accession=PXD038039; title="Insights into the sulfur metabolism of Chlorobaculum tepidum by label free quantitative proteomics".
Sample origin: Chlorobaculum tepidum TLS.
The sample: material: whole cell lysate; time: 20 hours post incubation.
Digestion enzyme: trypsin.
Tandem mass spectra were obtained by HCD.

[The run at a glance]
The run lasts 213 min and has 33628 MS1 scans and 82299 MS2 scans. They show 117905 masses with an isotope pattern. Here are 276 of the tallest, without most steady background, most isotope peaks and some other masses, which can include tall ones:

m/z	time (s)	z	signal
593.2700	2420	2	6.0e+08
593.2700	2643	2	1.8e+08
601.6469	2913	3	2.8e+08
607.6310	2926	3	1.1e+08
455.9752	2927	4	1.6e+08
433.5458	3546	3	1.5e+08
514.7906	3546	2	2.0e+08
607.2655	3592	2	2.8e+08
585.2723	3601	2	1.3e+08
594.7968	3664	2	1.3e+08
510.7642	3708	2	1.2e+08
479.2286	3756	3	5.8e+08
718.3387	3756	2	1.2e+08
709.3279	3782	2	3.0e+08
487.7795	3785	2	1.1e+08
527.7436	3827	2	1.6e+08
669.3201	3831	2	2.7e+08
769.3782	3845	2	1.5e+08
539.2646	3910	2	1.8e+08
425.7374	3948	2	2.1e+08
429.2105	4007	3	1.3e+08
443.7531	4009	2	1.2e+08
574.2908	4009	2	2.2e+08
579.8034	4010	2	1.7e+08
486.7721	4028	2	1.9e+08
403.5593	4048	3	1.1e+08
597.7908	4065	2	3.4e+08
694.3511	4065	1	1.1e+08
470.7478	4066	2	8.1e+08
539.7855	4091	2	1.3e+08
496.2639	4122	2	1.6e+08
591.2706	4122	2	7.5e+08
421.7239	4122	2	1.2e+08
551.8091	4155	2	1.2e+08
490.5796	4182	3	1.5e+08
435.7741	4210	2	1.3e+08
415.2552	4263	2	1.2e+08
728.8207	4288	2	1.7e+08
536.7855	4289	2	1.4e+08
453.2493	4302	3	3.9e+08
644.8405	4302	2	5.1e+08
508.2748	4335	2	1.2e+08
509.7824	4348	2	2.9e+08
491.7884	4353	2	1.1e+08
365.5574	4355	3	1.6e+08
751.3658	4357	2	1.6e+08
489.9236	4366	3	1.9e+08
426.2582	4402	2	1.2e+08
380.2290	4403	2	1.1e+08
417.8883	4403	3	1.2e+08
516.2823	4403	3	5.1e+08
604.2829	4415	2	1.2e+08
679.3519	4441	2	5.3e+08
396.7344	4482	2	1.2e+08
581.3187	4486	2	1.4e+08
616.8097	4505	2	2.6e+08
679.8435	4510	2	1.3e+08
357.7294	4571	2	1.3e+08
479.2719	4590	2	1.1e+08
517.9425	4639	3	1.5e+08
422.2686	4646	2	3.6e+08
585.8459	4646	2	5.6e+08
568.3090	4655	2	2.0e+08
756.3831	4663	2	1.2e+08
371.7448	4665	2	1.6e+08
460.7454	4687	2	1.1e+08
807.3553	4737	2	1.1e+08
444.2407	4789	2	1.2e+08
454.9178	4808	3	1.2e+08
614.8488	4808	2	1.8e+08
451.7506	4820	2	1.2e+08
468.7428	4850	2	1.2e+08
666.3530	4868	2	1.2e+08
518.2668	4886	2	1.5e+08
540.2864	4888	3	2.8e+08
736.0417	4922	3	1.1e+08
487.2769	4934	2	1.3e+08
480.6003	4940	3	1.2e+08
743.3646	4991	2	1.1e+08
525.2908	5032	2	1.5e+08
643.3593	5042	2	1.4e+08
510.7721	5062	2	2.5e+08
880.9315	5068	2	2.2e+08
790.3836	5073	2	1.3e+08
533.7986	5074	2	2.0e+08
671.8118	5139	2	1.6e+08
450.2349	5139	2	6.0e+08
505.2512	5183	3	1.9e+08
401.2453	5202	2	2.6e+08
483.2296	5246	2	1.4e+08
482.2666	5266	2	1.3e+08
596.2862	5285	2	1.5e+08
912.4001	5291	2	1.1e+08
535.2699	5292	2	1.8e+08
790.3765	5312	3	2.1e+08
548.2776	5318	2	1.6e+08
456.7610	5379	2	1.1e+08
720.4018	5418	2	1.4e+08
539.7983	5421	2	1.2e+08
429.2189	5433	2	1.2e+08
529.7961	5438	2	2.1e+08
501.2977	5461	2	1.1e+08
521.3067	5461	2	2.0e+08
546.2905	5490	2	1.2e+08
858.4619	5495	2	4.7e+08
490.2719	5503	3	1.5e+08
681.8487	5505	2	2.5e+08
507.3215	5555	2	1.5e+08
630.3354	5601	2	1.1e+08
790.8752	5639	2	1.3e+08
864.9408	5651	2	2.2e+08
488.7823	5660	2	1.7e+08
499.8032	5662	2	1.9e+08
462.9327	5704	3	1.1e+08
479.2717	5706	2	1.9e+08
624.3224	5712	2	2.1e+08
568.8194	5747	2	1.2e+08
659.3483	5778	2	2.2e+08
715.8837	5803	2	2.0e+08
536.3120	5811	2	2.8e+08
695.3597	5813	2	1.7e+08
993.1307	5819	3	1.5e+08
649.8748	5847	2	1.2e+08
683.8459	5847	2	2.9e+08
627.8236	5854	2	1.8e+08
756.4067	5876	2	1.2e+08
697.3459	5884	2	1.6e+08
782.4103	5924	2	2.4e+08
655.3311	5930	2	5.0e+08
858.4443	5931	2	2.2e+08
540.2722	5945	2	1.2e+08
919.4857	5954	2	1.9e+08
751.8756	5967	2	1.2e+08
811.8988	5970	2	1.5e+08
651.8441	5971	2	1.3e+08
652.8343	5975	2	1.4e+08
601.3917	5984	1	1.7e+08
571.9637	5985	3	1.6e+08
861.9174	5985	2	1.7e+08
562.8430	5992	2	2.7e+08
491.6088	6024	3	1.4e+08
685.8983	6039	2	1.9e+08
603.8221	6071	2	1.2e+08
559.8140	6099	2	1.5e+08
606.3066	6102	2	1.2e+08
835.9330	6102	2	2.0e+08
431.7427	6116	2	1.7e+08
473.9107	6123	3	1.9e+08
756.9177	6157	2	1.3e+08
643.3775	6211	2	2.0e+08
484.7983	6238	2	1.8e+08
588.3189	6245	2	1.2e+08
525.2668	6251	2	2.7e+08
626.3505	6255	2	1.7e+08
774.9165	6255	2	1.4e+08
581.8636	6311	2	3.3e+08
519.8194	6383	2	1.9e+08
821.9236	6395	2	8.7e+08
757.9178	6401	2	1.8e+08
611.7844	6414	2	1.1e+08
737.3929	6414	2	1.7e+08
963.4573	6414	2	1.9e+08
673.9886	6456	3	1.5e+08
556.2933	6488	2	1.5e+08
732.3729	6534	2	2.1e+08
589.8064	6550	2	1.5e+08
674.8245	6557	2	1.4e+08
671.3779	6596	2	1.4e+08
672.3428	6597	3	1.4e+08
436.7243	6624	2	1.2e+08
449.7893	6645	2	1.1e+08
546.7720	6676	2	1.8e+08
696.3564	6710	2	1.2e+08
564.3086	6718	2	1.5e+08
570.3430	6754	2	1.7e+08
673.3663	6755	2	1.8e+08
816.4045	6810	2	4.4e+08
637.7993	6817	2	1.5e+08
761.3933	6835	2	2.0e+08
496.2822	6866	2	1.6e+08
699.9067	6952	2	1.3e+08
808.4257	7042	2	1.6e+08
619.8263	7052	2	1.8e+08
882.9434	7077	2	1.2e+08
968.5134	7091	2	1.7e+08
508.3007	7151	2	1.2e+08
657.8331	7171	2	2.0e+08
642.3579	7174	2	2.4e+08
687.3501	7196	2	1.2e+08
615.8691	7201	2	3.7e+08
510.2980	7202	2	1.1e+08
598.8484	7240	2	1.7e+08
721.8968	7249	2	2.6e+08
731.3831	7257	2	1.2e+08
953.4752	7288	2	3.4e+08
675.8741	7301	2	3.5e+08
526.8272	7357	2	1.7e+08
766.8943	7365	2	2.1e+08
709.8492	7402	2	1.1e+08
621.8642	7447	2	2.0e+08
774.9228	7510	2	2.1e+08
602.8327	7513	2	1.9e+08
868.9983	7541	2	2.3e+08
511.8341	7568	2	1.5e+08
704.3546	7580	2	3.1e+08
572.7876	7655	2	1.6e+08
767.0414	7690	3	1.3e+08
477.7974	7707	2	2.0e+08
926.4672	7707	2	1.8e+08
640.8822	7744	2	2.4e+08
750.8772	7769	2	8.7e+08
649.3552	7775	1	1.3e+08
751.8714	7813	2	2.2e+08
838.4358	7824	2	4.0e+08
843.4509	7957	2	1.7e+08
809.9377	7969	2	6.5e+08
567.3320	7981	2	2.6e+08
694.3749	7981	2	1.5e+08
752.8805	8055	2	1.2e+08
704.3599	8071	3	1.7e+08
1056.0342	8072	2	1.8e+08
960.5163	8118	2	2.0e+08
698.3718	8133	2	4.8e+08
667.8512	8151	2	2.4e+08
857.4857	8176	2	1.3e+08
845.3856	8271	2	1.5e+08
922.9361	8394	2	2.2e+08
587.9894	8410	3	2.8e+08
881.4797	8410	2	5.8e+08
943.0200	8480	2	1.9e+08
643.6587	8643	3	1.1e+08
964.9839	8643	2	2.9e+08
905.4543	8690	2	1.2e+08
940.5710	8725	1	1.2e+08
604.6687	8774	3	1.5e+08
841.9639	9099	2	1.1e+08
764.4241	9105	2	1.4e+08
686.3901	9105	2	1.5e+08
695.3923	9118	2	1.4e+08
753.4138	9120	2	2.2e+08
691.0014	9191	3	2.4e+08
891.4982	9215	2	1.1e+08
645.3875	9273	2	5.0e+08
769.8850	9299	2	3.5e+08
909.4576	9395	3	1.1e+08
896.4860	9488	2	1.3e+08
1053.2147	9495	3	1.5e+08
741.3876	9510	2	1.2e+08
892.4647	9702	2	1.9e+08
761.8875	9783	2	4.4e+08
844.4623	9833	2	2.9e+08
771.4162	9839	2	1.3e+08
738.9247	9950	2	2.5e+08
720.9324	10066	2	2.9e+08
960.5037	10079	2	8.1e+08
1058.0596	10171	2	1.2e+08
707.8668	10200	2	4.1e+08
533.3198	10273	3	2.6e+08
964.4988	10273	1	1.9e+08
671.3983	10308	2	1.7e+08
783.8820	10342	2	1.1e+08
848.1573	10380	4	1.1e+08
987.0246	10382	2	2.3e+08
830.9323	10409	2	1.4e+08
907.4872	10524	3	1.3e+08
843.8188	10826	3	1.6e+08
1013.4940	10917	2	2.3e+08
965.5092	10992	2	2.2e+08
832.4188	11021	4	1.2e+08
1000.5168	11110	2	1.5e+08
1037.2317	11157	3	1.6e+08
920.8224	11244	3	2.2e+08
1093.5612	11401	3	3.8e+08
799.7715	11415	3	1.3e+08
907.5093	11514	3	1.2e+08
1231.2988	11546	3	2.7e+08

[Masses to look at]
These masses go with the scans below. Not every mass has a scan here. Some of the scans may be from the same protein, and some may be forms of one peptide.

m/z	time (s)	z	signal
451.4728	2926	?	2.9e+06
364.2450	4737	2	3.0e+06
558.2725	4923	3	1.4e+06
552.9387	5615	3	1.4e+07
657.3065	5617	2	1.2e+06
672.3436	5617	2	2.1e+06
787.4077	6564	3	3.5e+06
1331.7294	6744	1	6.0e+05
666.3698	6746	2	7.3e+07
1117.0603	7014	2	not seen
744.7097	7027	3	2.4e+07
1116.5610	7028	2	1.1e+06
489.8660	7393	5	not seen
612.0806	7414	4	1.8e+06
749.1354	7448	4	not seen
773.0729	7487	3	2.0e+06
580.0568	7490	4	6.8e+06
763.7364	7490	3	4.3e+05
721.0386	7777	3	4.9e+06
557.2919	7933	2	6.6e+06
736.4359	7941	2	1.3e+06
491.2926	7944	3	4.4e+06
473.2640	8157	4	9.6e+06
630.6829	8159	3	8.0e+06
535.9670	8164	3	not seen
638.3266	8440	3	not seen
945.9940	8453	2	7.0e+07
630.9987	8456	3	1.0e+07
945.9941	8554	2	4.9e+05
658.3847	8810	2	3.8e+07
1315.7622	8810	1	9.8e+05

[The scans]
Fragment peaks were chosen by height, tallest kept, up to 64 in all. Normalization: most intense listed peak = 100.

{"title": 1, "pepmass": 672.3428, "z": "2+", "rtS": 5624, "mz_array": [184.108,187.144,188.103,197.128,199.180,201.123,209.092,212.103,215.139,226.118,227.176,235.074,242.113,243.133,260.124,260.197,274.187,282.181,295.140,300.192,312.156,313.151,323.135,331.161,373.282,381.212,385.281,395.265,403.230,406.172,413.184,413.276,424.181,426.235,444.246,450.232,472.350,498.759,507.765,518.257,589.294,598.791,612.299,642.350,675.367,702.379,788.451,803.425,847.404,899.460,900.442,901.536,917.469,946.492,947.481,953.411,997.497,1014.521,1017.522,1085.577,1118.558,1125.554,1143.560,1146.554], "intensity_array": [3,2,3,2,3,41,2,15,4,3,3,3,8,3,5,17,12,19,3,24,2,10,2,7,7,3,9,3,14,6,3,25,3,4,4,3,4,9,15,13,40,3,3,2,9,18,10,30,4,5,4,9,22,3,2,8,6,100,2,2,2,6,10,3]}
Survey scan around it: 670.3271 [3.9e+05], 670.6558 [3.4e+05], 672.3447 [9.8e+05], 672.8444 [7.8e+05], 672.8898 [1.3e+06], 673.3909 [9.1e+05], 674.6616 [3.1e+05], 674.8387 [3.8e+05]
Candidate sequences:
1) SLEPNTLADEVR - confident, 99%
Labelled peaks: 274.187 [y2+], 403.230 [y3+], 518.257 [y4+], 589.294 [y5+], 702.379 [y6+], 803.425 [y7+], 917.469 [y8+], 1014.521 [y9+], 507.765 [y9++], 1143.560 [y10+], 201.123 [b2+], 899.460 [y8-H2O+], 900.442 [y8-NH3+], 450.232 [y8-H2O++], 997.497 [y9-NH3+], 498.759 [y9-H2O++], 1125.554 [y10-H2O+], 312.156 [b3-H2O+], 184.108 [internal-PN-CO], 187.144 [internal-TL-CO], 197.128 [internal-TL-H2O], 212.103 [internal-PN], 215.139 [internal-TL], 243.133 [internal-LE], 295.140 [internal-PNT-H2O], 313.151 [internal-PNT], 426.235 [internal-PNTL], 612.299 [internal-PNTLAD]

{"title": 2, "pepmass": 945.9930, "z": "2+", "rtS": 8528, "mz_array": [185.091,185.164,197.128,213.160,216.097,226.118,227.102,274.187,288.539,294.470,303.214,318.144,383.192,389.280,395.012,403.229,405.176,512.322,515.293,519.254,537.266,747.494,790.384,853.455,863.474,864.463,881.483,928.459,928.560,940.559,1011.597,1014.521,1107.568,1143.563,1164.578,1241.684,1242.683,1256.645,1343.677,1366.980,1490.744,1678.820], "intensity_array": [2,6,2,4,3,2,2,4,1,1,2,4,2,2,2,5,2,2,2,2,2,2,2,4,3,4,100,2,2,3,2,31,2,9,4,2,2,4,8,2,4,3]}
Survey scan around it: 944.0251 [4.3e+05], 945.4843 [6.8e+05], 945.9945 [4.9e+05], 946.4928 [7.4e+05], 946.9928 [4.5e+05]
Compared with scan 1, the neutral mass is about 547.30 Da heavier. Recurring here: that scan's y2+, y3+, y9+ and y10+.
Candidate sequences:
1) VISTFSLEPNTLADEVR - confident, 99%
Labelled peaks: 274.187 [y2+], 403.229 [y3+], 1014.521 [y9+], 1143.563 [y10+], 1256.645 [y11+], 1343.677 [y12+], 1490.744 [y13+], 1678.820 [y15+], 213.160 [b2+], 185.164 [a2+]

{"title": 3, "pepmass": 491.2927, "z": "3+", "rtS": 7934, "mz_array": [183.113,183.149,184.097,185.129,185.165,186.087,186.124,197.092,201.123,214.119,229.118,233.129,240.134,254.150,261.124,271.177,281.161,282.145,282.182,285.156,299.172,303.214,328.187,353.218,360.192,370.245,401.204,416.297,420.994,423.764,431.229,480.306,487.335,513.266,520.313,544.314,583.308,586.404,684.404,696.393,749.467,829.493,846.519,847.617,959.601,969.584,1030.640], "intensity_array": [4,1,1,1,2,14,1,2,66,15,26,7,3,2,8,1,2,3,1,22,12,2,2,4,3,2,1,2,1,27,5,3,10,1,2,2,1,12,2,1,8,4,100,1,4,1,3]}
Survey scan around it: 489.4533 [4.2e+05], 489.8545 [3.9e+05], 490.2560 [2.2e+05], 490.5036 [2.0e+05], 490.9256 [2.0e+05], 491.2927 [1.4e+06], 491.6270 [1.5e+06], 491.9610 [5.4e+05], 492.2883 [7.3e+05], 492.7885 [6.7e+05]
Candidate sequences:
1) DLVNAIPYVAIKR - confident, 99%
Labelled peaks: 303.214 [y2+], 416.297 [y3+], 487.335 [y4+], 586.404 [y5+], 749.467 [y6+], 846.519 [y7+], 423.764 [y7++], 959.601 [y8+], 480.306 [y8++], 1030.640 [y9+], 229.118 [b2+], 328.187 [b3+], 513.266 [b5+], 829.493 [y7-NH3+], 201.123 [a2+], 185.129 [internal-AI], 186.087 [internal-NA], 186.124 [internal-VN-CO], 214.119 [internal-VN], 233.129 [internal-PY-CO], 261.124 [internal-PY], 282.182 [internal-AIP], 285.156 [internal-VNA], 299.172 [internal-NAI], 360.192 [internal-PYV], 431.229 [internal-PYVA], 544.314 [internal-PYVAI]

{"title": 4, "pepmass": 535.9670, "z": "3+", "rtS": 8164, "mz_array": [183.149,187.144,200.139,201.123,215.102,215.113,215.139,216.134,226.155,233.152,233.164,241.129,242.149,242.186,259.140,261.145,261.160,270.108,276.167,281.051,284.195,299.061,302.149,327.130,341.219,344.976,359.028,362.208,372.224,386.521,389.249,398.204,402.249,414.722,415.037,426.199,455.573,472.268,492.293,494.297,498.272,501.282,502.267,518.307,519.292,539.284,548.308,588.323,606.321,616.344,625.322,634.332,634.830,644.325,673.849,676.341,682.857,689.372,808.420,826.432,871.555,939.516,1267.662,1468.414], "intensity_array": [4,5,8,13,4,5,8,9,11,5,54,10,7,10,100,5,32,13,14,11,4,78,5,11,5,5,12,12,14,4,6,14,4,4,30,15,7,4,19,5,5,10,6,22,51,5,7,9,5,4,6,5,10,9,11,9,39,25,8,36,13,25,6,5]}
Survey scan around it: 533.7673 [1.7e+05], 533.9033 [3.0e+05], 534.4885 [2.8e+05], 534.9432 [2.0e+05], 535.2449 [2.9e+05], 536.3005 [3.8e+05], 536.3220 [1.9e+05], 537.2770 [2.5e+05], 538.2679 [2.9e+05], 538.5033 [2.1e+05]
Candidate sequences:
1) LKPGDGVIHTWLNR - confident, 99%
Labelled peaks: 402.249 [y3+], 588.323 [y4+], 689.372 [y5+], 826.432 [y6+], 939.516 [y7+], 548.308 [y9++], 1267.662 [y11+], 634.332 [y11++], 682.857 [y12++], 455.573 [y12+++], 498.272 [y13+++], 242.186 [b2+], 808.420 [y6-H2O+], 625.322 [y11-H2O++], 673.849 [y12-H2O++], 270.108 [internal-PGD], 327.130 [internal-PGDG], 398.204 [internal-KPGD], 426.199 [internal-PGDGV], 539.284 [internal-PGDGVI]

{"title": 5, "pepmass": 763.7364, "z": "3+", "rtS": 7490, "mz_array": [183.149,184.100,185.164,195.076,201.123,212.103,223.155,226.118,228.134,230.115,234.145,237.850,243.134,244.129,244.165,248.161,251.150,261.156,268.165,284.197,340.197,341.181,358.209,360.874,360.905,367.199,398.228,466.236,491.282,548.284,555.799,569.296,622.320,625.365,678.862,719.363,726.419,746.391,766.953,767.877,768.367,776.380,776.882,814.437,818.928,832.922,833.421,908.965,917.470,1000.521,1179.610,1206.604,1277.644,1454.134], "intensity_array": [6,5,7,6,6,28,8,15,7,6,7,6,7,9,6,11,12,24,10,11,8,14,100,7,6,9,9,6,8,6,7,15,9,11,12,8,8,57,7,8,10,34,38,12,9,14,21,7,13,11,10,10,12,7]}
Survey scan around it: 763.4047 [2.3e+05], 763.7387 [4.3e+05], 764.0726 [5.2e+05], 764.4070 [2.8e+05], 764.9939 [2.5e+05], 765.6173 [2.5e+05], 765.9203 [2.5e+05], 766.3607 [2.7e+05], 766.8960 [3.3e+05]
Candidate sequences:
1) KSGINSVQWHLGEDIPAVPNK - fairly confident, 90%
Labelled peaks: 261.156 [y2+], 358.209 [y3+], 625.365 [y6+], 814.437 [b8+], 1000.521 [b9+], 569.296 [b10++], 776.380 [b14++], 832.922 [b15++], 244.129 [y2-NH3+], 340.197 [y3-H2O+], 341.181 [y3-NH3+], 268.165 [internal-PAV], 776.882 [b14++ isotope], 833.421 [b15++ isotope]

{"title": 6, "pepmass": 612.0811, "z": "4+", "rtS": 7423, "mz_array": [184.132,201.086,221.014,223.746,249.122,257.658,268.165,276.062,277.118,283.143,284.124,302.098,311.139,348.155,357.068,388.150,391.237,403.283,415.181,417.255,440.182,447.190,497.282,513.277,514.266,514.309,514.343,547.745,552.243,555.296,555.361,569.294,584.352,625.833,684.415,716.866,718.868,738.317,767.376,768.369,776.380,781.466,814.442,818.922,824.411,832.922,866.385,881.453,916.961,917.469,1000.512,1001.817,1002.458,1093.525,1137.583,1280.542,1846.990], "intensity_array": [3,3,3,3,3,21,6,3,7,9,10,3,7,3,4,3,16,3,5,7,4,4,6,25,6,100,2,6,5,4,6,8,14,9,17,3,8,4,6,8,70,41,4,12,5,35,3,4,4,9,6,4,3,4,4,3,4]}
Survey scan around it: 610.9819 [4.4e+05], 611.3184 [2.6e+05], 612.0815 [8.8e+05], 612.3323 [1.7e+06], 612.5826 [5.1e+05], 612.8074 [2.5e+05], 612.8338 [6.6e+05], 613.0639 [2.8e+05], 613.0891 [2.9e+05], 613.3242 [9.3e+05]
Against scan 5, the neutral mass is about 156.11 Da heavier. The peaks in common include that scan's b8+, b9+, b10++, b14++ and b15++. Moved by the same mass: that scan's y2+ to 417.255 (y3+ here), y3+ to 514.309 (y4+ here), y6+ to 781.466 (y7+ here).
Candidate sequences:
1) KSGINSVQWHLGEDIPAVPNKR - confident, 99%
Labelled peaks: 417.255 [y3+], 514.309 [y4+], 257.658 [y4++], 684.415 [y6+], 781.466 [y7+], 391.237 [y7++], 814.442 [b8+], 1000.512 [b9+], 1137.583 [b10+], 569.294 [b10++], 625.833 [b11++], 718.868 [b13++], 776.380 [b14++], 832.922 [b15++], 881.453 [b16++], 916.961 [b17++], 497.282 [y4-NH3+], 767.376 [b14-H2O++], 824.411 [b15-NH3++], 268.165 [internal-PAV], 302.098 [internal-GED], 415.181 [internal-LGED]

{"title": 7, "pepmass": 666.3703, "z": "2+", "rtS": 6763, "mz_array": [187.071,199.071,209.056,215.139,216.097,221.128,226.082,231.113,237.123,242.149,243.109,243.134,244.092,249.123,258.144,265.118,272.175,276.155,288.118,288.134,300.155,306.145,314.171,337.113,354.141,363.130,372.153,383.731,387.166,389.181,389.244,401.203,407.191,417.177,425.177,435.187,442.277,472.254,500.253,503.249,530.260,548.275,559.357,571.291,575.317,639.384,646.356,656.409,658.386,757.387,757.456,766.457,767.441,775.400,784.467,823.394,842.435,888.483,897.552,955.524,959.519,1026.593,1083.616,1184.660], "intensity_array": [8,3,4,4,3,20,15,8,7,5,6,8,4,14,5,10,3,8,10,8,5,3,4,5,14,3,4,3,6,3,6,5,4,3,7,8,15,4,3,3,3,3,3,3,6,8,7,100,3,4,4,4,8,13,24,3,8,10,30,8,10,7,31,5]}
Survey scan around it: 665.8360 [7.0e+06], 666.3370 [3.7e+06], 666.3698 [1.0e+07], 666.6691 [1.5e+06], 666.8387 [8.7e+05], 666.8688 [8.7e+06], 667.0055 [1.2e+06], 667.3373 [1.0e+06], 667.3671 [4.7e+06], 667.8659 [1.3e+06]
Candidate sequences:
1) FTGELQPGITLR - confident, 99%
Labelled peaks: 559.357 [y5+], 656.409 [y6+], 784.467 [y7+], 897.552 [y8+], 1026.593 [y9+], 1083.616 [y10+], 1184.660 [y11+], 249.123 [b2+], 306.145 [b3+], 435.187 [b4+], 548.275 [b5+], 639.384 [y6-NH3+], 766.457 [y7-H2O+], 767.441 [y7-NH3+], 383.731 [y7-H2O++], 231.113 [b2-H2O+], 288.134 [b3-H2O+], 417.177 [b4-H2O+], 530.260 [b5-H2O+], 221.128 [a2+], 407.191 [a4+], 187.071 [internal-GE], 215.139 [internal-IT], 242.149 [internal-LQ], 243.134 [internal-EL], 288.118 [internal-TGE], 300.155 [internal-GEL], 401.203 [internal-TGEL]
Probable second peptide in the scan: ENQALEAWIEK (2+), giving 244.092 [b2+], 276.155 [y2+], 372.153 [b3+], 575.317 [y4+], 646.356 [y5+], 775.400 [y6+], 888.483 [y7+], 959.519 [y8+]

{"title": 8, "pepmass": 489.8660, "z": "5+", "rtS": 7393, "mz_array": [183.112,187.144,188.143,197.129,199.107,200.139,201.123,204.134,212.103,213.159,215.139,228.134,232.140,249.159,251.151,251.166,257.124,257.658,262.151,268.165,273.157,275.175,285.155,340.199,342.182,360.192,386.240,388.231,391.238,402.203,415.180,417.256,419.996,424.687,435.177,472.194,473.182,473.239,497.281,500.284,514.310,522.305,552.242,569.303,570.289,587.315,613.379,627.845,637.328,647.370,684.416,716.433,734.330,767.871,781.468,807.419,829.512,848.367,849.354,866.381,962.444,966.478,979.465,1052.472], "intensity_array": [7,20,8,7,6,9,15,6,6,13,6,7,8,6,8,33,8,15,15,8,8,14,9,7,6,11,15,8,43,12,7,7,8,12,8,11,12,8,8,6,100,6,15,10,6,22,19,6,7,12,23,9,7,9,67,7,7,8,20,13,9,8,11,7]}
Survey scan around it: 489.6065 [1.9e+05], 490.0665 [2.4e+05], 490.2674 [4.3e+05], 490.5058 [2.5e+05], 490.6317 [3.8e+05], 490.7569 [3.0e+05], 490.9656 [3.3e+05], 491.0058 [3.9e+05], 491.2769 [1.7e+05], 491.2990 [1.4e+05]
Same neutral mass as scan 6, in a different charge state. Shared peaks include scan 6's y3+, y4+, y4++, y6+, y7+ and y7++.
Candidate sequences:
1) KSGINSVQWHLGEDIPAVPNKR - fairly confident, 90%
Labelled peaks: 417.256 [y3+], 514.310 [y4+], 257.658 [y4++], 613.379 [y5+], 684.416 [y6+], 781.468 [y7+], 391.238 [y7++], 273.157 [b3+], 386.240 [b4+], 500.284 [b5+], 587.315 [b6+], 497.281 [y4-NH3+], 199.107 [b2-NH3+], 570.289 [b6-NH3+], 285.155 [b6-H2O++], 767.871 [b14-NH3++], 197.129 [internal-VP], 200.139 [internal-IN-CO], 212.103 [internal-PN], 228.134 [internal-IN], 251.151 [internal-HL], 268.165 [internal-PAV], 340.199 [internal-PNK], 415.180 [internal-LGED]

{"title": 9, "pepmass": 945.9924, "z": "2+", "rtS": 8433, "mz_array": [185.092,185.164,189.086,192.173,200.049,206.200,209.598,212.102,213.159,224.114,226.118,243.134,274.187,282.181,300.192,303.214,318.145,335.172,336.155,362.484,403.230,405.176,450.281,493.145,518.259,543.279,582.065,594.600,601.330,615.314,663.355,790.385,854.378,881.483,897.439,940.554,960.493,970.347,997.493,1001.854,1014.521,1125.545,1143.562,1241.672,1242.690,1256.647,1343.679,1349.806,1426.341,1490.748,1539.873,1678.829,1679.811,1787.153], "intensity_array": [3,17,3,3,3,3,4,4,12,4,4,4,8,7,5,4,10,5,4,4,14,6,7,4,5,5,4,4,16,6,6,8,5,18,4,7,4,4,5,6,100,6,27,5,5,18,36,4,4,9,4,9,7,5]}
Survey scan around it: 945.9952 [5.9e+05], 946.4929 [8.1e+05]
Same precursor as scan 2, but 2 min earlier. Recurring here: scan 2's y2+, y3+, y9+, y10+, y11+, y12+, y13+ and y15+.
Candidate sequences:
1) VISTFSLEPNTLADEVR - confident, 99%
Labelled peaks: 274.187 [y2+], 403.230 [y3+], 518.259 [y4+], 1014.521 [y9+], 1143.562 [y10+], 1256.647 [y11+], 1343.679 [y12+], 1490.748 [y13+], 1678.829 [y15+], 213.159 [b2+], 300.192 [b3+], 997.493 [y9-NH3+], 1125.545 [y10-H2O+], 282.181 [b3-H2O+], 185.164 [a2+], 189.086 [internal-ST], 212.102 [internal-PN], 243.134 [internal-LE], 318.145 [internal-STF-H2O], 336.155 [internal-STF]

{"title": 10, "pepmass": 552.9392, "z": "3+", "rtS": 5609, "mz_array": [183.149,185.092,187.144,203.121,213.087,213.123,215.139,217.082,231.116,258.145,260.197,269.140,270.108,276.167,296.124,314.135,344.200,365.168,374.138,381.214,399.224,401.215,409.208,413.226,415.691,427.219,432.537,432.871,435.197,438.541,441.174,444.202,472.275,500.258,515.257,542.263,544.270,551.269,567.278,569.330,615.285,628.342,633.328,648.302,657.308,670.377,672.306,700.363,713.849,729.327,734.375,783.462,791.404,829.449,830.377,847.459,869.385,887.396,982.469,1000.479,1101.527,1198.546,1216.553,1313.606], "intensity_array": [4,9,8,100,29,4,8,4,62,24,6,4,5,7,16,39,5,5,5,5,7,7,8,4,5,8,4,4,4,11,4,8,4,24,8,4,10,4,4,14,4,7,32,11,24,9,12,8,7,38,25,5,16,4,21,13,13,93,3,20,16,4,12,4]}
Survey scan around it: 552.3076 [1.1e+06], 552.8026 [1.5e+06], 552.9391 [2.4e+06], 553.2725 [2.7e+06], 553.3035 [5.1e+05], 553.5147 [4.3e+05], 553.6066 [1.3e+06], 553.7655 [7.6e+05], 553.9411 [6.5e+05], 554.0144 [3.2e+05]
Candidate sequences:
1) MVLPDTLGTGGDSHTR - confident, 99%
Labelled peaks: 276.167 [y2+], 413.226 [y3+], 500.258 [y4+], 615.285 [y5+], 672.306 [y6+], 729.327 [y7+], 365.168 [y7++], 830.377 [y8+], 415.691 [y8++], 887.396 [y9+], 444.202 [y9++], 1000.479 [y10+], 1101.527 [y11+], 551.269 [y11++], 1216.553 [y12+], 1313.606 [y13+], 657.308 [y13++], 438.541 [y13+++], 713.849 [y14++], 231.116 [b2+], 344.200 [b3+], 869.385 [y9-H2O+], 435.197 [y9-H2O++], 982.469 [y10-H2O+], 542.263 [y11-H2O++], 1198.546 [y12-H2O+], 648.302 [y13-H2O++], 203.121 [a2+], 185.092 [internal-PD-CO], 187.144 [internal-TL-CO], 213.087 [internal-PD], 215.139 [internal-TL], 217.082 [internal-DT], 296.124 [internal-PDT-H2O], 314.135 [internal-PDT], 427.219 [internal-LPDT], 441.174 [internal-DSHT]

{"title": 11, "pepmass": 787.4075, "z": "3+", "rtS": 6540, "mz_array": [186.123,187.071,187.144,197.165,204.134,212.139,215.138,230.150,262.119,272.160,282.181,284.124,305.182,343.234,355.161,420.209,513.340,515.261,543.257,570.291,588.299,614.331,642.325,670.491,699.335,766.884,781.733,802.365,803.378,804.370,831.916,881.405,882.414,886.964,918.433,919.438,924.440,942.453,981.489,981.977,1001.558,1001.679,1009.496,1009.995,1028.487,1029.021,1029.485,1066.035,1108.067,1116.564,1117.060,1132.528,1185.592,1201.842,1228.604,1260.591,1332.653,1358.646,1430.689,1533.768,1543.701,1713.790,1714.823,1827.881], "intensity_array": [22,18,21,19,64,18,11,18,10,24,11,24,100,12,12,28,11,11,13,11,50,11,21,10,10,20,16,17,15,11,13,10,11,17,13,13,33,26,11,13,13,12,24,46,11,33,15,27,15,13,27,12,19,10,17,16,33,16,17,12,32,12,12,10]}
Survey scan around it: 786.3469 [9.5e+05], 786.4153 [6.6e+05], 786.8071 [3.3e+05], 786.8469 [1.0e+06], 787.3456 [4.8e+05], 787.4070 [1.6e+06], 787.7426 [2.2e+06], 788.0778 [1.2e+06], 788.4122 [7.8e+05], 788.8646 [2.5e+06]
Candidate sequences:
1) KTLGLGEESIFSRPEQPADTGK - confident, 99%
Labelled peaks: 204.134 [y2+], 305.182 [y3+], 420.209 [y4+], 588.299 [y6+], 942.453 [y9+], 1185.592 [y11+], 1332.653 [y12+], 766.884 [y14++], 924.440 [y17++], 1009.496 [y19++], 1066.035 [y20++], 1116.564 [y21++], 230.150 [b2+], 343.234 [b3+], 513.340 [b5+], 886.964 [b16++], 186.123 [y2-H2O+], 570.291 [y6-H2O+], 699.335 [y7-NH3+], 212.139 [b2-H2O+], 781.733 [parent-NH3+++], 187.071 [internal-GE], 187.144 [internal-TL-CO], 215.138 [internal-TL], 272.160 [internal-TLG], 284.124 [internal-PAD], 355.161 [internal-PEQ], 1009.995 [y19++ isotope], 1117.060 [y21++ isotope]

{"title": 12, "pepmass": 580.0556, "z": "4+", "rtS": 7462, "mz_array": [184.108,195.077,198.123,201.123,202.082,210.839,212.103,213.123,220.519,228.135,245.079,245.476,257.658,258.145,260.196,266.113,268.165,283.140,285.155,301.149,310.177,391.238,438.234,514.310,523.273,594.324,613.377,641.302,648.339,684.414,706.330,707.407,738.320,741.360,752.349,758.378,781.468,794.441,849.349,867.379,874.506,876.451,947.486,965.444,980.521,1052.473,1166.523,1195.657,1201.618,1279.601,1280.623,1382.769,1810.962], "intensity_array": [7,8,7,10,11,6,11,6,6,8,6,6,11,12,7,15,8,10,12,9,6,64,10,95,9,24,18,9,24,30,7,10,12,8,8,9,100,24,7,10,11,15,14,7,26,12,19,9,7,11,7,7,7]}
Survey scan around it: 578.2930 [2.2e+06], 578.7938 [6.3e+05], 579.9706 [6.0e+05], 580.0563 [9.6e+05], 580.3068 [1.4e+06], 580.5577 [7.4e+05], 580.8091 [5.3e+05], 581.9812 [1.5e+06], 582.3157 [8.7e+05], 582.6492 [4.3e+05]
Compared with scan 8, the neutral mass is about 128.10 Da lighter. Recurring here: scan 8's y4+, y4++, y5+, y6+, y7+ and y7++. Shifted by that mass: that scan's b4+ to 258.145 (b3+ here).
Candidate sequences:
1) SGINSVQWHLGEDIPAVPNKR - fairly confident, 90%
Labelled peaks: 514.310 [y4+], 257.658 [y4++], 613.377 [y5+], 684.414 [y6+], 781.468 [y7+], 391.238 [y7++], 258.145 [b3+], 184.108 [internal-PN-CO], 202.082 [internal-NS], 212.103 [internal-PN], 228.135 [internal-IN], 245.079 [internal-ED], 268.165 [internal-PAV], 283.140 [internal-NSV-H2O], 285.155 [internal-GIN], 301.149 [internal-NSV]

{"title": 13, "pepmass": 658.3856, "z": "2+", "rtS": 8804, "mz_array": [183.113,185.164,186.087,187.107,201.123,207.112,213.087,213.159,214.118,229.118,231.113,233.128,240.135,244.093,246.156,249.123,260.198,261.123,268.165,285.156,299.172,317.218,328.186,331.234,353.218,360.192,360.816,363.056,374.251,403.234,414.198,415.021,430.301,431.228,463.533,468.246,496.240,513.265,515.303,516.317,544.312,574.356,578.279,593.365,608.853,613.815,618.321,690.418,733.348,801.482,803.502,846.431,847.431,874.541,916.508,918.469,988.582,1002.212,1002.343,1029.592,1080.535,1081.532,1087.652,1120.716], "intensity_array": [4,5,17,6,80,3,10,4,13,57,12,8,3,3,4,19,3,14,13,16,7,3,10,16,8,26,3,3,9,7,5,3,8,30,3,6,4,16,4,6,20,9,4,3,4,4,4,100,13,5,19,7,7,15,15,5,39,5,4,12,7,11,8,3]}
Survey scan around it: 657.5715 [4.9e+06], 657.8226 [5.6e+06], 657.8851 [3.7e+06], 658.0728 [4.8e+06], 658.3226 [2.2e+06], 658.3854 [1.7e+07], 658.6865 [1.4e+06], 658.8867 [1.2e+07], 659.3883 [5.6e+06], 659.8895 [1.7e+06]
Compared with scan 3, this peptide measures about 156.10 Da lighter. Recurring here: scan 3's b2+, b3+ and b5+. Moved by the same mass: that scan's y3+ to 260.198 (y2+ here), y4+ to 331.234 (y3+ here), y5+ to 430.301 (y4+ here), y6+ to 593.365 (y5+ here), y7+ to 690.418 (y6+ here).
Candidate sequences:
1) DLVNAIPYVAIK - confident, 99%
Labelled peaks: 260.198 [y2+], 331.234 [y3+], 430.301 [y4+], 593.365 [y5+], 690.418 [y6+], 803.502 [y7+], 874.541 [y8+], 988.582 [y9+], 1087.652 [y10+], 229.118 [b2+], 328.186 [b3+], 513.265 [b5+], 496.240 [b5-NH3+], 201.123 [a2+], 185.164 [internal-LV-CO], 186.087 [internal-NA], 213.159 [internal-LV], 214.118 [internal-VN], 233.128 [internal-PY-CO], 261.123 [internal-PY], 285.156 [internal-VNA], 299.172 [internal-NAI], 360.192 [internal-PYV], 431.228 [internal-PYVA], 544.312 [internal-PYVAI]
Probable second peptide in the scan: EFPDVKLEDFGNGVYALDEDARK (4+), giving 374.251 [y3+], 618.321 [y5+], 733.348 [y6+], 846.431 [y7+], 1080.535 [y9+]

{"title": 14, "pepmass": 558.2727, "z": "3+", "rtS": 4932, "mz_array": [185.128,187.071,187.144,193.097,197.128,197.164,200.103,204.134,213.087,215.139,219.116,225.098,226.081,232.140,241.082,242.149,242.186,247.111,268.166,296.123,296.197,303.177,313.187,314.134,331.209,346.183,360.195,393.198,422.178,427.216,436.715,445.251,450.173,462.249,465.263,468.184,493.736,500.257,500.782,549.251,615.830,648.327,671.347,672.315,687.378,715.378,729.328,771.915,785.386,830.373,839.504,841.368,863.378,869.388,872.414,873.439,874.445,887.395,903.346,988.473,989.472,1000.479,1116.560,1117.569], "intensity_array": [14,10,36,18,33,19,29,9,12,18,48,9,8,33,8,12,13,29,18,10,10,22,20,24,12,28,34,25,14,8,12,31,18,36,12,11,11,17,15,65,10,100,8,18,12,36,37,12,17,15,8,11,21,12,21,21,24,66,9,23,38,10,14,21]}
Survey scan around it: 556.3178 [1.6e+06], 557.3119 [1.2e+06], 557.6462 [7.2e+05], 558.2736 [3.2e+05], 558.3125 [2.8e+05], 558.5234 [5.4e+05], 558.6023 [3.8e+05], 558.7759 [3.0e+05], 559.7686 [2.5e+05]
Compared with scan 10, this peptide measures about 16.00 Da heavier. Shared peaks include that scan's y4+, y7+, y8+, y9+ and y10+. Shifted by that mass: scan 10's b2+ to 247.111, b3+ to 360.195.
Candidate sequences:
1) M(ox)VLPDTLGTGGDSHTR - confident, 99%
Labelled peaks: 500.257 [y4+], 729.328 [y7+], 830.373 [y8+], 887.395 [y9+], 1000.479 [y10+], 247.111 [b2+], 360.195 [b3+], 869.388 [y9-H2O+], 296.197 [b3-CH4SO+], 219.116 [a2+], 296.123 [internal-PDT-H2O], 314.134 [internal-PDT], 427.216 [internal-LPDT]

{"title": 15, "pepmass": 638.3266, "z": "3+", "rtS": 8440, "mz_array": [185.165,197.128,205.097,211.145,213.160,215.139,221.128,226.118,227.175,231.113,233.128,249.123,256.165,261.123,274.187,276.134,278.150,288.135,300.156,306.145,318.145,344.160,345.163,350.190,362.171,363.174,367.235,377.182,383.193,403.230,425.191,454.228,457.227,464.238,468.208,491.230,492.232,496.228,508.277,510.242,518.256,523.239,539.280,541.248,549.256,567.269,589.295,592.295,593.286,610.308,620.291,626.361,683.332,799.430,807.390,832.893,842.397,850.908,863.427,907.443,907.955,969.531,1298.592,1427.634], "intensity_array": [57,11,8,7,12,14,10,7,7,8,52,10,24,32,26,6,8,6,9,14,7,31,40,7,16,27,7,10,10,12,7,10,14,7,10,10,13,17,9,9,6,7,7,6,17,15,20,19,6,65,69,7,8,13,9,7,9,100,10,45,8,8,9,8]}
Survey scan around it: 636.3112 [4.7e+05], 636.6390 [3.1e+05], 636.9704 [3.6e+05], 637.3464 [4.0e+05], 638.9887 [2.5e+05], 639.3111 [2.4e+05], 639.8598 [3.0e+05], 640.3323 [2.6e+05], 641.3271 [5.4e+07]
Against scan 2, this peptide measures about 21.99 Da heavier. Shared peaks include scan 2's b2+, y2+ and y3+.
Candidate sequences:
1) VISTFSLEPNTLADEVR plus a sodium ion in place of a proton (+21.982 Da), site not determined - fairly confident, 90%
Labelled peaks: 274.187 [y2+], 403.230 [y3+], 518.256 [y4+], 589.295 [y5+], 683.332 [y12++], 807.390 [y14++], 850.908 [y15++], 907.443 [y16++], 213.160 [b2+], 842.397 [y15-NH3++], 185.165 [a2+], 300.156 [internal-LAD]

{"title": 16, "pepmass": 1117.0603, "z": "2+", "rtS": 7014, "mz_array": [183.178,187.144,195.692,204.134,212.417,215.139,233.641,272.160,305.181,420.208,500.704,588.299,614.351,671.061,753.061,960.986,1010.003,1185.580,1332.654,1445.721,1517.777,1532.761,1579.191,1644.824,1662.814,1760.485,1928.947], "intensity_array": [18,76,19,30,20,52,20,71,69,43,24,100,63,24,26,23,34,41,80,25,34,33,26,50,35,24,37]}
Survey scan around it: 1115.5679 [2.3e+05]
Candidate sequences:
1) TLGLGEESIFSRPEQPADTGK isolated at M+1 - confident, 99%
Labelled peaks: 204.134 [y2+], 305.181 [y3+], 420.208 [y4+], 588.299 [y6+], 1185.580 [y11+], 1332.654 [y12+], 1445.721 [y13+], 1532.761 [y14+], 215.139 [b2+], 272.160 [b3+], 1644.824 [b15+], 187.144 [a2+]

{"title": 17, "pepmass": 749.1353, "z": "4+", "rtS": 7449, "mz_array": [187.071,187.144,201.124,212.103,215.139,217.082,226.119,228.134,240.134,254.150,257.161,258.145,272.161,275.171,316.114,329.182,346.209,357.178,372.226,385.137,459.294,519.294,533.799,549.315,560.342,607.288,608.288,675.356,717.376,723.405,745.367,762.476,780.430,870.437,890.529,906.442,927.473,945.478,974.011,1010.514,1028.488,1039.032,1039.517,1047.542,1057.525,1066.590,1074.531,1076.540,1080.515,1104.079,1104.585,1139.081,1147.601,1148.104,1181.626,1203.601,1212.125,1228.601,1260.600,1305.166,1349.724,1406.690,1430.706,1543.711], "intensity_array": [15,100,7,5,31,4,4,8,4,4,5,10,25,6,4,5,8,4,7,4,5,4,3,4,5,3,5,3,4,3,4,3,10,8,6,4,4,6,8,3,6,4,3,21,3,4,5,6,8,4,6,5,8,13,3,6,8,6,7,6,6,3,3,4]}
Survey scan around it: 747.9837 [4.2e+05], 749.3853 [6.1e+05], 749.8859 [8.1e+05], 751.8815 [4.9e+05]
Candidate sequences:
1) TLGLGEESIFSRPEQPADTGKGYTLAQK - confident, 99%
Labelled peaks: 275.171 [y2+], 346.209 [y3+], 459.294 [y4+], 560.342 [y5+], 723.405 [y6+], 780.430 [y7+], 1066.590 [y10+], 533.799 [y10++], 1181.626 [y11+], 1349.724 [y13+], 675.356 [y13++], 974.011 [y18++], 1104.079 [y20++], 1147.601 [y21++], 1212.125 [y22++], 1305.166 [y24++], 870.437 [y24+++], 215.139 [b2+], 272.161 [b3+], 1047.542 [b10+], 257.161 [y2-H2O+], 258.145 [y2-NH3+], 329.182 [y3-NH3+], 1039.032 [y19-NH3++], 1139.081 [y21-NH3++], 1203.601 [y22-NH3++], 254.150 [b3-H2O+], 187.144 [a2+], 187.071 [internal-GE], 201.124 [internal-SI], 217.082 [internal-ES], 226.119 [internal-QP], 228.134 [internal-GLG], 316.114 [internal-GEE], 357.178 [internal-GLGE], 1104.585 [y20++ isotope], 1148.104 [y21++ isotope]

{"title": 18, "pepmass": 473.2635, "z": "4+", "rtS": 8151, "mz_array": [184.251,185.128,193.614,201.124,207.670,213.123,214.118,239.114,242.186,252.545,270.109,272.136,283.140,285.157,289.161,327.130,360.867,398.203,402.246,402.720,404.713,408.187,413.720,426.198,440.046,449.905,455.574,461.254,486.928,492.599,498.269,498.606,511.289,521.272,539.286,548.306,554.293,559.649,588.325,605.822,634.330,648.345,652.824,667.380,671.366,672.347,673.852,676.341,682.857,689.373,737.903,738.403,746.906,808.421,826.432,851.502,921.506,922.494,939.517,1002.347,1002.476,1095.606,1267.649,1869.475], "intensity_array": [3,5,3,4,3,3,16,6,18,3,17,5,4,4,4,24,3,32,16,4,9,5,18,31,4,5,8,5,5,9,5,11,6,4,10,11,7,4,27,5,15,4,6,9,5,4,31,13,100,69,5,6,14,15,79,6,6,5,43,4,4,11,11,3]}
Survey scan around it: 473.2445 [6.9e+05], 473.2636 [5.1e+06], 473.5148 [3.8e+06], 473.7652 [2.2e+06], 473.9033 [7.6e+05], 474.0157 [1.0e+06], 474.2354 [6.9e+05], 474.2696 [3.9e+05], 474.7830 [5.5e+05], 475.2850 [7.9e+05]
Compared with scan 4, the neutral mass is about 284.15 Da heavier. Shared peaks include that scan's y6+, y7+, y9++, y11+, y11++, y12++, y12+++ and y13+++.
Candidate sequences:
1) GGVALKPGDGVIHTWLNR - confident, 99%
Labelled peaks: 289.161 [y2+], 402.246 [y3+], 588.325 [y4+], 689.373 [y5+], 826.432 [y6+], 413.720 [y6++], 939.517 [y7+], 1095.606 [y9+], 548.306 [y9++], 605.822 [y10++], 1267.649 [y11+], 634.330 [y11++], 682.857 [y12++], 455.574 [y12+++], 746.906 [y13++], 498.269 [y13+++], 559.649 [y15+++], 214.118 [b3+], 285.157 [b4+], 272.136 [y2-NH3+], 671.366 [y5-H2O+], 672.347 [y5-NH3+], 808.421 [y6-H2O+], 404.713 [y6-H2O++], 921.506 [y7-H2O+], 922.494 [y7-NH3+], 461.254 [y7-H2O++], 673.852 [y12-H2O++], 737.903 [y13-H2O++], 185.128 [internal-AL], 239.114 [internal-HT], 242.186 [internal-LK], 270.109 [internal-PGD], 327.130 [internal-PGDG], 398.203 [internal-KPGD], 426.198 [internal-PGDGV], 539.286 [internal-PGDGVI], 738.403 [y13-H2O++ isotope]

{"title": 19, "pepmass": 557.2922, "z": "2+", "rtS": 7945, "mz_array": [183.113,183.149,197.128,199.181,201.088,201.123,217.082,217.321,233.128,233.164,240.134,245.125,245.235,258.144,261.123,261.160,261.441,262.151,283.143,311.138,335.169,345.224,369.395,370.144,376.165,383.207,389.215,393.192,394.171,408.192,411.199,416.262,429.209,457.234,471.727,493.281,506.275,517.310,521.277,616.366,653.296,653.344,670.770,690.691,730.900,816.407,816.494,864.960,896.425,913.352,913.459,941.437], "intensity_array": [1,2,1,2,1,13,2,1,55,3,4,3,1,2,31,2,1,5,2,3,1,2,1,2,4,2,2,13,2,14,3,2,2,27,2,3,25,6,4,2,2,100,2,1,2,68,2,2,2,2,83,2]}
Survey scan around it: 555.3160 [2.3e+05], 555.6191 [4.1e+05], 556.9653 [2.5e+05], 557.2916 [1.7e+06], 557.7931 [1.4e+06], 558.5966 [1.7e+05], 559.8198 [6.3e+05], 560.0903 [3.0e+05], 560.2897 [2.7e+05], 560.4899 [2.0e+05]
Candidate sequences:
1) SLPYFIMSR - confident, 99%
Labelled peaks: 262.151 [y2+], 393.192 [y3+], 506.275 [y4+], 653.344 [y5+], 816.407 [y6+], 913.459 [y7+], 457.234 [y7++], 201.123 [b2+], 245.125 [y2-NH3+], 376.165 [y3-NH3+], 896.425 [y7-NH3+], 183.113 [b2-H2O+], 233.128 [internal-PY-CO], 233.164 [internal-FI-CO], 261.123 [internal-PY], 261.160 [internal-FI], 283.143 [internal-YF-CO], 311.138 [internal-YF], 408.192 [internal-PYF], 521.277 [internal-LPYF]

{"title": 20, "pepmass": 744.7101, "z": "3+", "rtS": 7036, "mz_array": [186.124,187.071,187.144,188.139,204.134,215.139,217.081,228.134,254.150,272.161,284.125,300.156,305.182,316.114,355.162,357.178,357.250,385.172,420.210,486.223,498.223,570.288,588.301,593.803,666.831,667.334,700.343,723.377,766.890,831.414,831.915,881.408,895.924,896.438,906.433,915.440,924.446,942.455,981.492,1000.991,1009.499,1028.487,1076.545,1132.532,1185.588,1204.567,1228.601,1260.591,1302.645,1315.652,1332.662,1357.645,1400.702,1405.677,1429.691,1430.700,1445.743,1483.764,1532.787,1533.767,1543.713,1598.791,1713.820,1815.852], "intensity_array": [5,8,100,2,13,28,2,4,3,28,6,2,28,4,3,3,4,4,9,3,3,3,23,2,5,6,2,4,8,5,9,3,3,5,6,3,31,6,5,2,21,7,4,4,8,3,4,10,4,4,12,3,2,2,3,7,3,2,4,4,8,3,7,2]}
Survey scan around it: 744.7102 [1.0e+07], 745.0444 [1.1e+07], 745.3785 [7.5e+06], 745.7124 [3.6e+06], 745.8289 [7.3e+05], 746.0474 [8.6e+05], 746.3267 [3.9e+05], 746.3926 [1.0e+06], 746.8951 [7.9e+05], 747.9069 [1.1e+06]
Relative to scan 11, this peptide measures about 128.09 Da lighter. The peaks in common include that scan's y4+, y6+, y9+, y11+, y12+, y14++, y17++ and y19++. Shifted by that mass: that scan's b3+ to 215.139 (b2+ here).
Candidate sequences:
1) TLGLGEESIFSRPEQPADTGK - confident, 99%
Labelled peaks: 204.134 [y2+], 305.182 [y3+], 420.210 [y4+], 588.301 [y6+], 942.455 [y9+], 1185.588 [y11+], 1332.662 [y12+], 666.831 [y12++], 1445.743 [y13+], 723.377 [y13++], 1532.787 [y14+], 766.890 [y14++], 831.414 [y15++], 895.924 [y16++], 924.446 [y17++], 1009.499 [y19++], 215.139 [b2+], 272.161 [b3+], 700.343 [b7+], 186.124 [y2-H2O+], 570.288 [y6-H2O+], 915.440 [y17-H2O++], 1000.991 [y19-NH3++], 254.150 [b3-H2O+], 187.144 [a2+], 187.071 [internal-GE], 217.081 [internal-ES], 228.134 [internal-GLG], 284.125 [internal-PAD], 300.156 [internal-LGE], 316.114 [internal-GEE], 355.162 [internal-PEQ], 357.178 [internal-GLGE], 385.172 [internal-PADT], 667.334 [y12++ isotope], 831.915 [y15++ isotope]

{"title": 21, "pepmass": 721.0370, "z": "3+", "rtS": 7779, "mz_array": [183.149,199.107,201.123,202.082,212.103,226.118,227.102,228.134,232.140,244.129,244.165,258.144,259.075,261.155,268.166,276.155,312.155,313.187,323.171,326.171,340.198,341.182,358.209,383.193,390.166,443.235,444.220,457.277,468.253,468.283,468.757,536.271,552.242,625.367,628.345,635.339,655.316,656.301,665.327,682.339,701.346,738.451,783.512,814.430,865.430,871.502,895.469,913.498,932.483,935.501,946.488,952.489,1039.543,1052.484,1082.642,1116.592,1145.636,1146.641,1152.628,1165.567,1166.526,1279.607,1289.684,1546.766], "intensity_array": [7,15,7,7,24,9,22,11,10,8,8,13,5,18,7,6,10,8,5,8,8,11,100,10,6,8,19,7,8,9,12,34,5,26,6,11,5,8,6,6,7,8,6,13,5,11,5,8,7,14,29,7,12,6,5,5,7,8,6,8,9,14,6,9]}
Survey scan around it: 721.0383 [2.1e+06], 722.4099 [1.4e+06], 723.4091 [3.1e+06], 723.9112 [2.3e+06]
Compared with scan 5, the neutral mass is about 128.10 Da lighter. Shared peaks include that scan's y2+, y3+ and y6+.
Candidate sequences:
1) SGINSVQWHLGEDIPAVPNK - confident, 99%
Labelled peaks: 261.155 [y2+], 358.209 [y3+], 457.277 [y4+], 625.367 [y6+], 313.187 [y6++], 738.451 [y7+], 1039.543 [y10+], 1152.628 [y11+], 1289.684 [y12+], 895.469 [y16++], 952.489 [y17++], 258.144 [b3+], 244.129 [y2-NH3+], 340.198 [y3-H2O+], 341.182 [y3-NH3+], 268.166 [internal-PAV], 326.171 [internal-DIP]

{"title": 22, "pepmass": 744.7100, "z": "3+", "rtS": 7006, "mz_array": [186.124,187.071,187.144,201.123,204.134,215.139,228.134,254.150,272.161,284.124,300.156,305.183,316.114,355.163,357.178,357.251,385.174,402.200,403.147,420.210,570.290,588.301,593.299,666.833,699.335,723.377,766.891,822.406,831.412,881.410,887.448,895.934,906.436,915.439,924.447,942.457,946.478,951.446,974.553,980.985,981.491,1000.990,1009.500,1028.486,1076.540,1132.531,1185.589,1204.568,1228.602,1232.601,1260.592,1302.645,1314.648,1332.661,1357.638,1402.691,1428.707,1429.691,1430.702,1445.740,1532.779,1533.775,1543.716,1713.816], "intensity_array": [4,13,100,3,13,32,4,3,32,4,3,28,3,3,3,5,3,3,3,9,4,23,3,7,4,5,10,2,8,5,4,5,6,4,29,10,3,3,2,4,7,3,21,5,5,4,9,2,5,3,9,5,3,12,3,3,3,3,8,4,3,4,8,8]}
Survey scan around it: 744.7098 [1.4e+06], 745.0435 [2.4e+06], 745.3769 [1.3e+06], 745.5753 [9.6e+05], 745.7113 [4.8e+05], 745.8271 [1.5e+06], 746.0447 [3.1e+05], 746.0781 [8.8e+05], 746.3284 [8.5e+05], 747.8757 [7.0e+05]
Same precursor as scan 20. Shared peaks include scan 20's y13+, y13++, y14+, y14++, y15++, y16++, y17++ and y19++.
Candidate sequences:
1) TLGLGEESIFSRPEQPADTGK - confident, 99%
Labelled peaks: 204.134 [y2+], 305.183 [y3+], 420.210 [y4+], 588.301 [y6+], 942.457 [y9+], 1185.589 [y11+], 593.299 [y11++], 1332.661 [y12+], 666.833 [y12++], 1445.740 [y13+], 723.377 [y13++], 1532.779 [y14+], 766.891 [y14++], 831.412 [y15++], 895.934 [y16++], 924.447 [y17++], 980.985 [y18++], 1009.500 [y19++], 215.139 [b2+], 272.161 [b3+], 186.124 [y2-H2O+], 402.200 [y4-H2O+], 570.290 [y6-H2O+], 699.335 [y7-NH3+], 1314.648 [y12-H2O+], 1428.707 [y13-NH3+], 822.406 [y15-H2O++], 915.439 [y17-H2O++], 1000.990 [y19-NH3++], 254.150 [b3-H2O+], 187.144 [a2+], 187.071 [internal-GE], 201.123 [internal-SI], 228.134 [internal-GLG], 284.124 [internal-PAD], 300.156 [internal-LGE], 316.114 [internal-GEE], 355.163 [internal-PEQ], 357.178 [internal-GLGE], 385.174 [internal-PADT], 403.147 [internal-GEES], 981.491 [y18++ isotope], 1533.775 [y14+ isotope]

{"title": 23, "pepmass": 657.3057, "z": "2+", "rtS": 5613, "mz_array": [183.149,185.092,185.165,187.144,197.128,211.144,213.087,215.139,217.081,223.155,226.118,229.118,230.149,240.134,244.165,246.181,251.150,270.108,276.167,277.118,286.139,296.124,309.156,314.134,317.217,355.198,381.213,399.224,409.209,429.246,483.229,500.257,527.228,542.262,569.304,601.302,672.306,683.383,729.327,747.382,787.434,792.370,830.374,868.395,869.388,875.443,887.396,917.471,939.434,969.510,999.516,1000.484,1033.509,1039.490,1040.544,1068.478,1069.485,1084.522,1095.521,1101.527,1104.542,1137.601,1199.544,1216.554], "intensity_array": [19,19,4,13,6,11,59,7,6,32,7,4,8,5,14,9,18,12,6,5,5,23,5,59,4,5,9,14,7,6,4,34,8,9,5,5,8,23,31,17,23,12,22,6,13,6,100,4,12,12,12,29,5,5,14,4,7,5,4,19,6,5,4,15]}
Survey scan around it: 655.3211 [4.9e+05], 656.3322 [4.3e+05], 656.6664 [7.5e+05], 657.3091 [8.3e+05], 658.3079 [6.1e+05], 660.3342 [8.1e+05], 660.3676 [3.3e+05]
Relative to scan 10, the neutral mass is about 343.20 Da lighter. The two peak together, so the shorter may have broken off the longer in the ion source. Recurring here: scan 10's y4+, y6+, y7+, y8+, y9+, y10+, y11+ and y12+.
Candidate sequences:
1) PDTLGTGGDSHTR - confident, 99%
Labelled peaks: 276.167 [y2+], 500.257 [y4+], 672.306 [y6+], 729.327 [y7+], 830.374 [y8+], 887.396 [y9+], 1000.484 [y10+], 1101.527 [y11+], 1216.554 [y12+], 213.087 [b2+], 314.134 [b3+], 483.229 [y4-NH3+], 869.388 [y9-H2O+], 542.262 [y11-H2O++], 296.124 [b3-H2O+], 409.209 [b4-H2O+], 185.092 [a2+], 286.139 [a3+], 187.144 [internal-TL-CO], 197.128 [internal-TL-H2O], 215.139 [internal-TL], 217.081 [internal-DT]

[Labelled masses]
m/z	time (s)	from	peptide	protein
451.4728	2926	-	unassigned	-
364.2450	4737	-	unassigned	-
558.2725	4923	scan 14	M(ox)VLPDTLGTGGDSHTR	acn
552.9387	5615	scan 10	MVLPDTLGTGGDSHTR	acn
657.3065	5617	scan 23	PDTLGTGGDSHTR	acn
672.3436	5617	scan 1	SLEPNTLADEVR	acn
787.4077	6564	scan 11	KTLGLGEESIFSRPEQPADTGK	acn
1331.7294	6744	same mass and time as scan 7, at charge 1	FTGELQPGITLR	acn
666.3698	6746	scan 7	FTGELQPGITLR	acn
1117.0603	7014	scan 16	TLGLGEESIFSRPEQPADTGK isolated at M+1	acn
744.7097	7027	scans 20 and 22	TLGLGEESIFSRPEQPADTGK	acn
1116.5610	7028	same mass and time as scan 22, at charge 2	TLGLGEESIFSRPEQPADTGK	acn
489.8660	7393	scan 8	KSGINSVQWHLGEDIPAVPNKR	acn
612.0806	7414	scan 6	KSGINSVQWHLGEDIPAVPNKR	acn
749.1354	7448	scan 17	TLGLGEESIFSRPEQPADTGKGYTLAQK	acn
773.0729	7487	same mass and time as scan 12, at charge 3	SGINSVQWHLGEDIPAVPNKR	acn
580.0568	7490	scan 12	SGINSVQWHLGEDIPAVPNKR	acn
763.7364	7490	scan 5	KSGINSVQWHLGEDIPAVPNK	acn
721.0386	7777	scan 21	SGINSVQWHLGEDIPAVPNK	acn
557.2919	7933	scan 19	SLPYFIMSR	acn
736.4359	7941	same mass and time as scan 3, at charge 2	DLVNAIPYVAIKR	acn
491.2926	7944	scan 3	DLVNAIPYVAIKR	acn
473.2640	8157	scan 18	GGVALKPGDGVIHTWLNR	acn
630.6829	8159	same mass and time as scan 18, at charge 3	GGVALKPGDGVIHTWLNR	acn
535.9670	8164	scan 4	LKPGDGVIHTWLNR	acn
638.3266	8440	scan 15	VISTFSLEPNTLADEVR with a sodium ion in place of a proton (+21.982 Da) (unlocalised)	acn
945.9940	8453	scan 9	VISTFSLEPNTLADEVR	acn
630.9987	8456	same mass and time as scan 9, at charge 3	VISTFSLEPNTLADEVR	acn
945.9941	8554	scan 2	VISTFSLEPNTLADEVR	acn
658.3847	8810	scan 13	DLVNAIPYVAIK	acn
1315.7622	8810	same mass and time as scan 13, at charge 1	DLVNAIPYVAIK	acn

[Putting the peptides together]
- Scans 1, 2, 3, 4, 5, 6, 7, 8, 9, 10, 11, 12, 13, 14, 15, 16, 17, 18, 19, 20, 21, 22 and 23: 17 peptides of Aconitate hydratase B (acn, Q8KEY9). These scans cover residues 240-261, 315-331, 350-378, 450-492 and 527-551 of its 854 residues.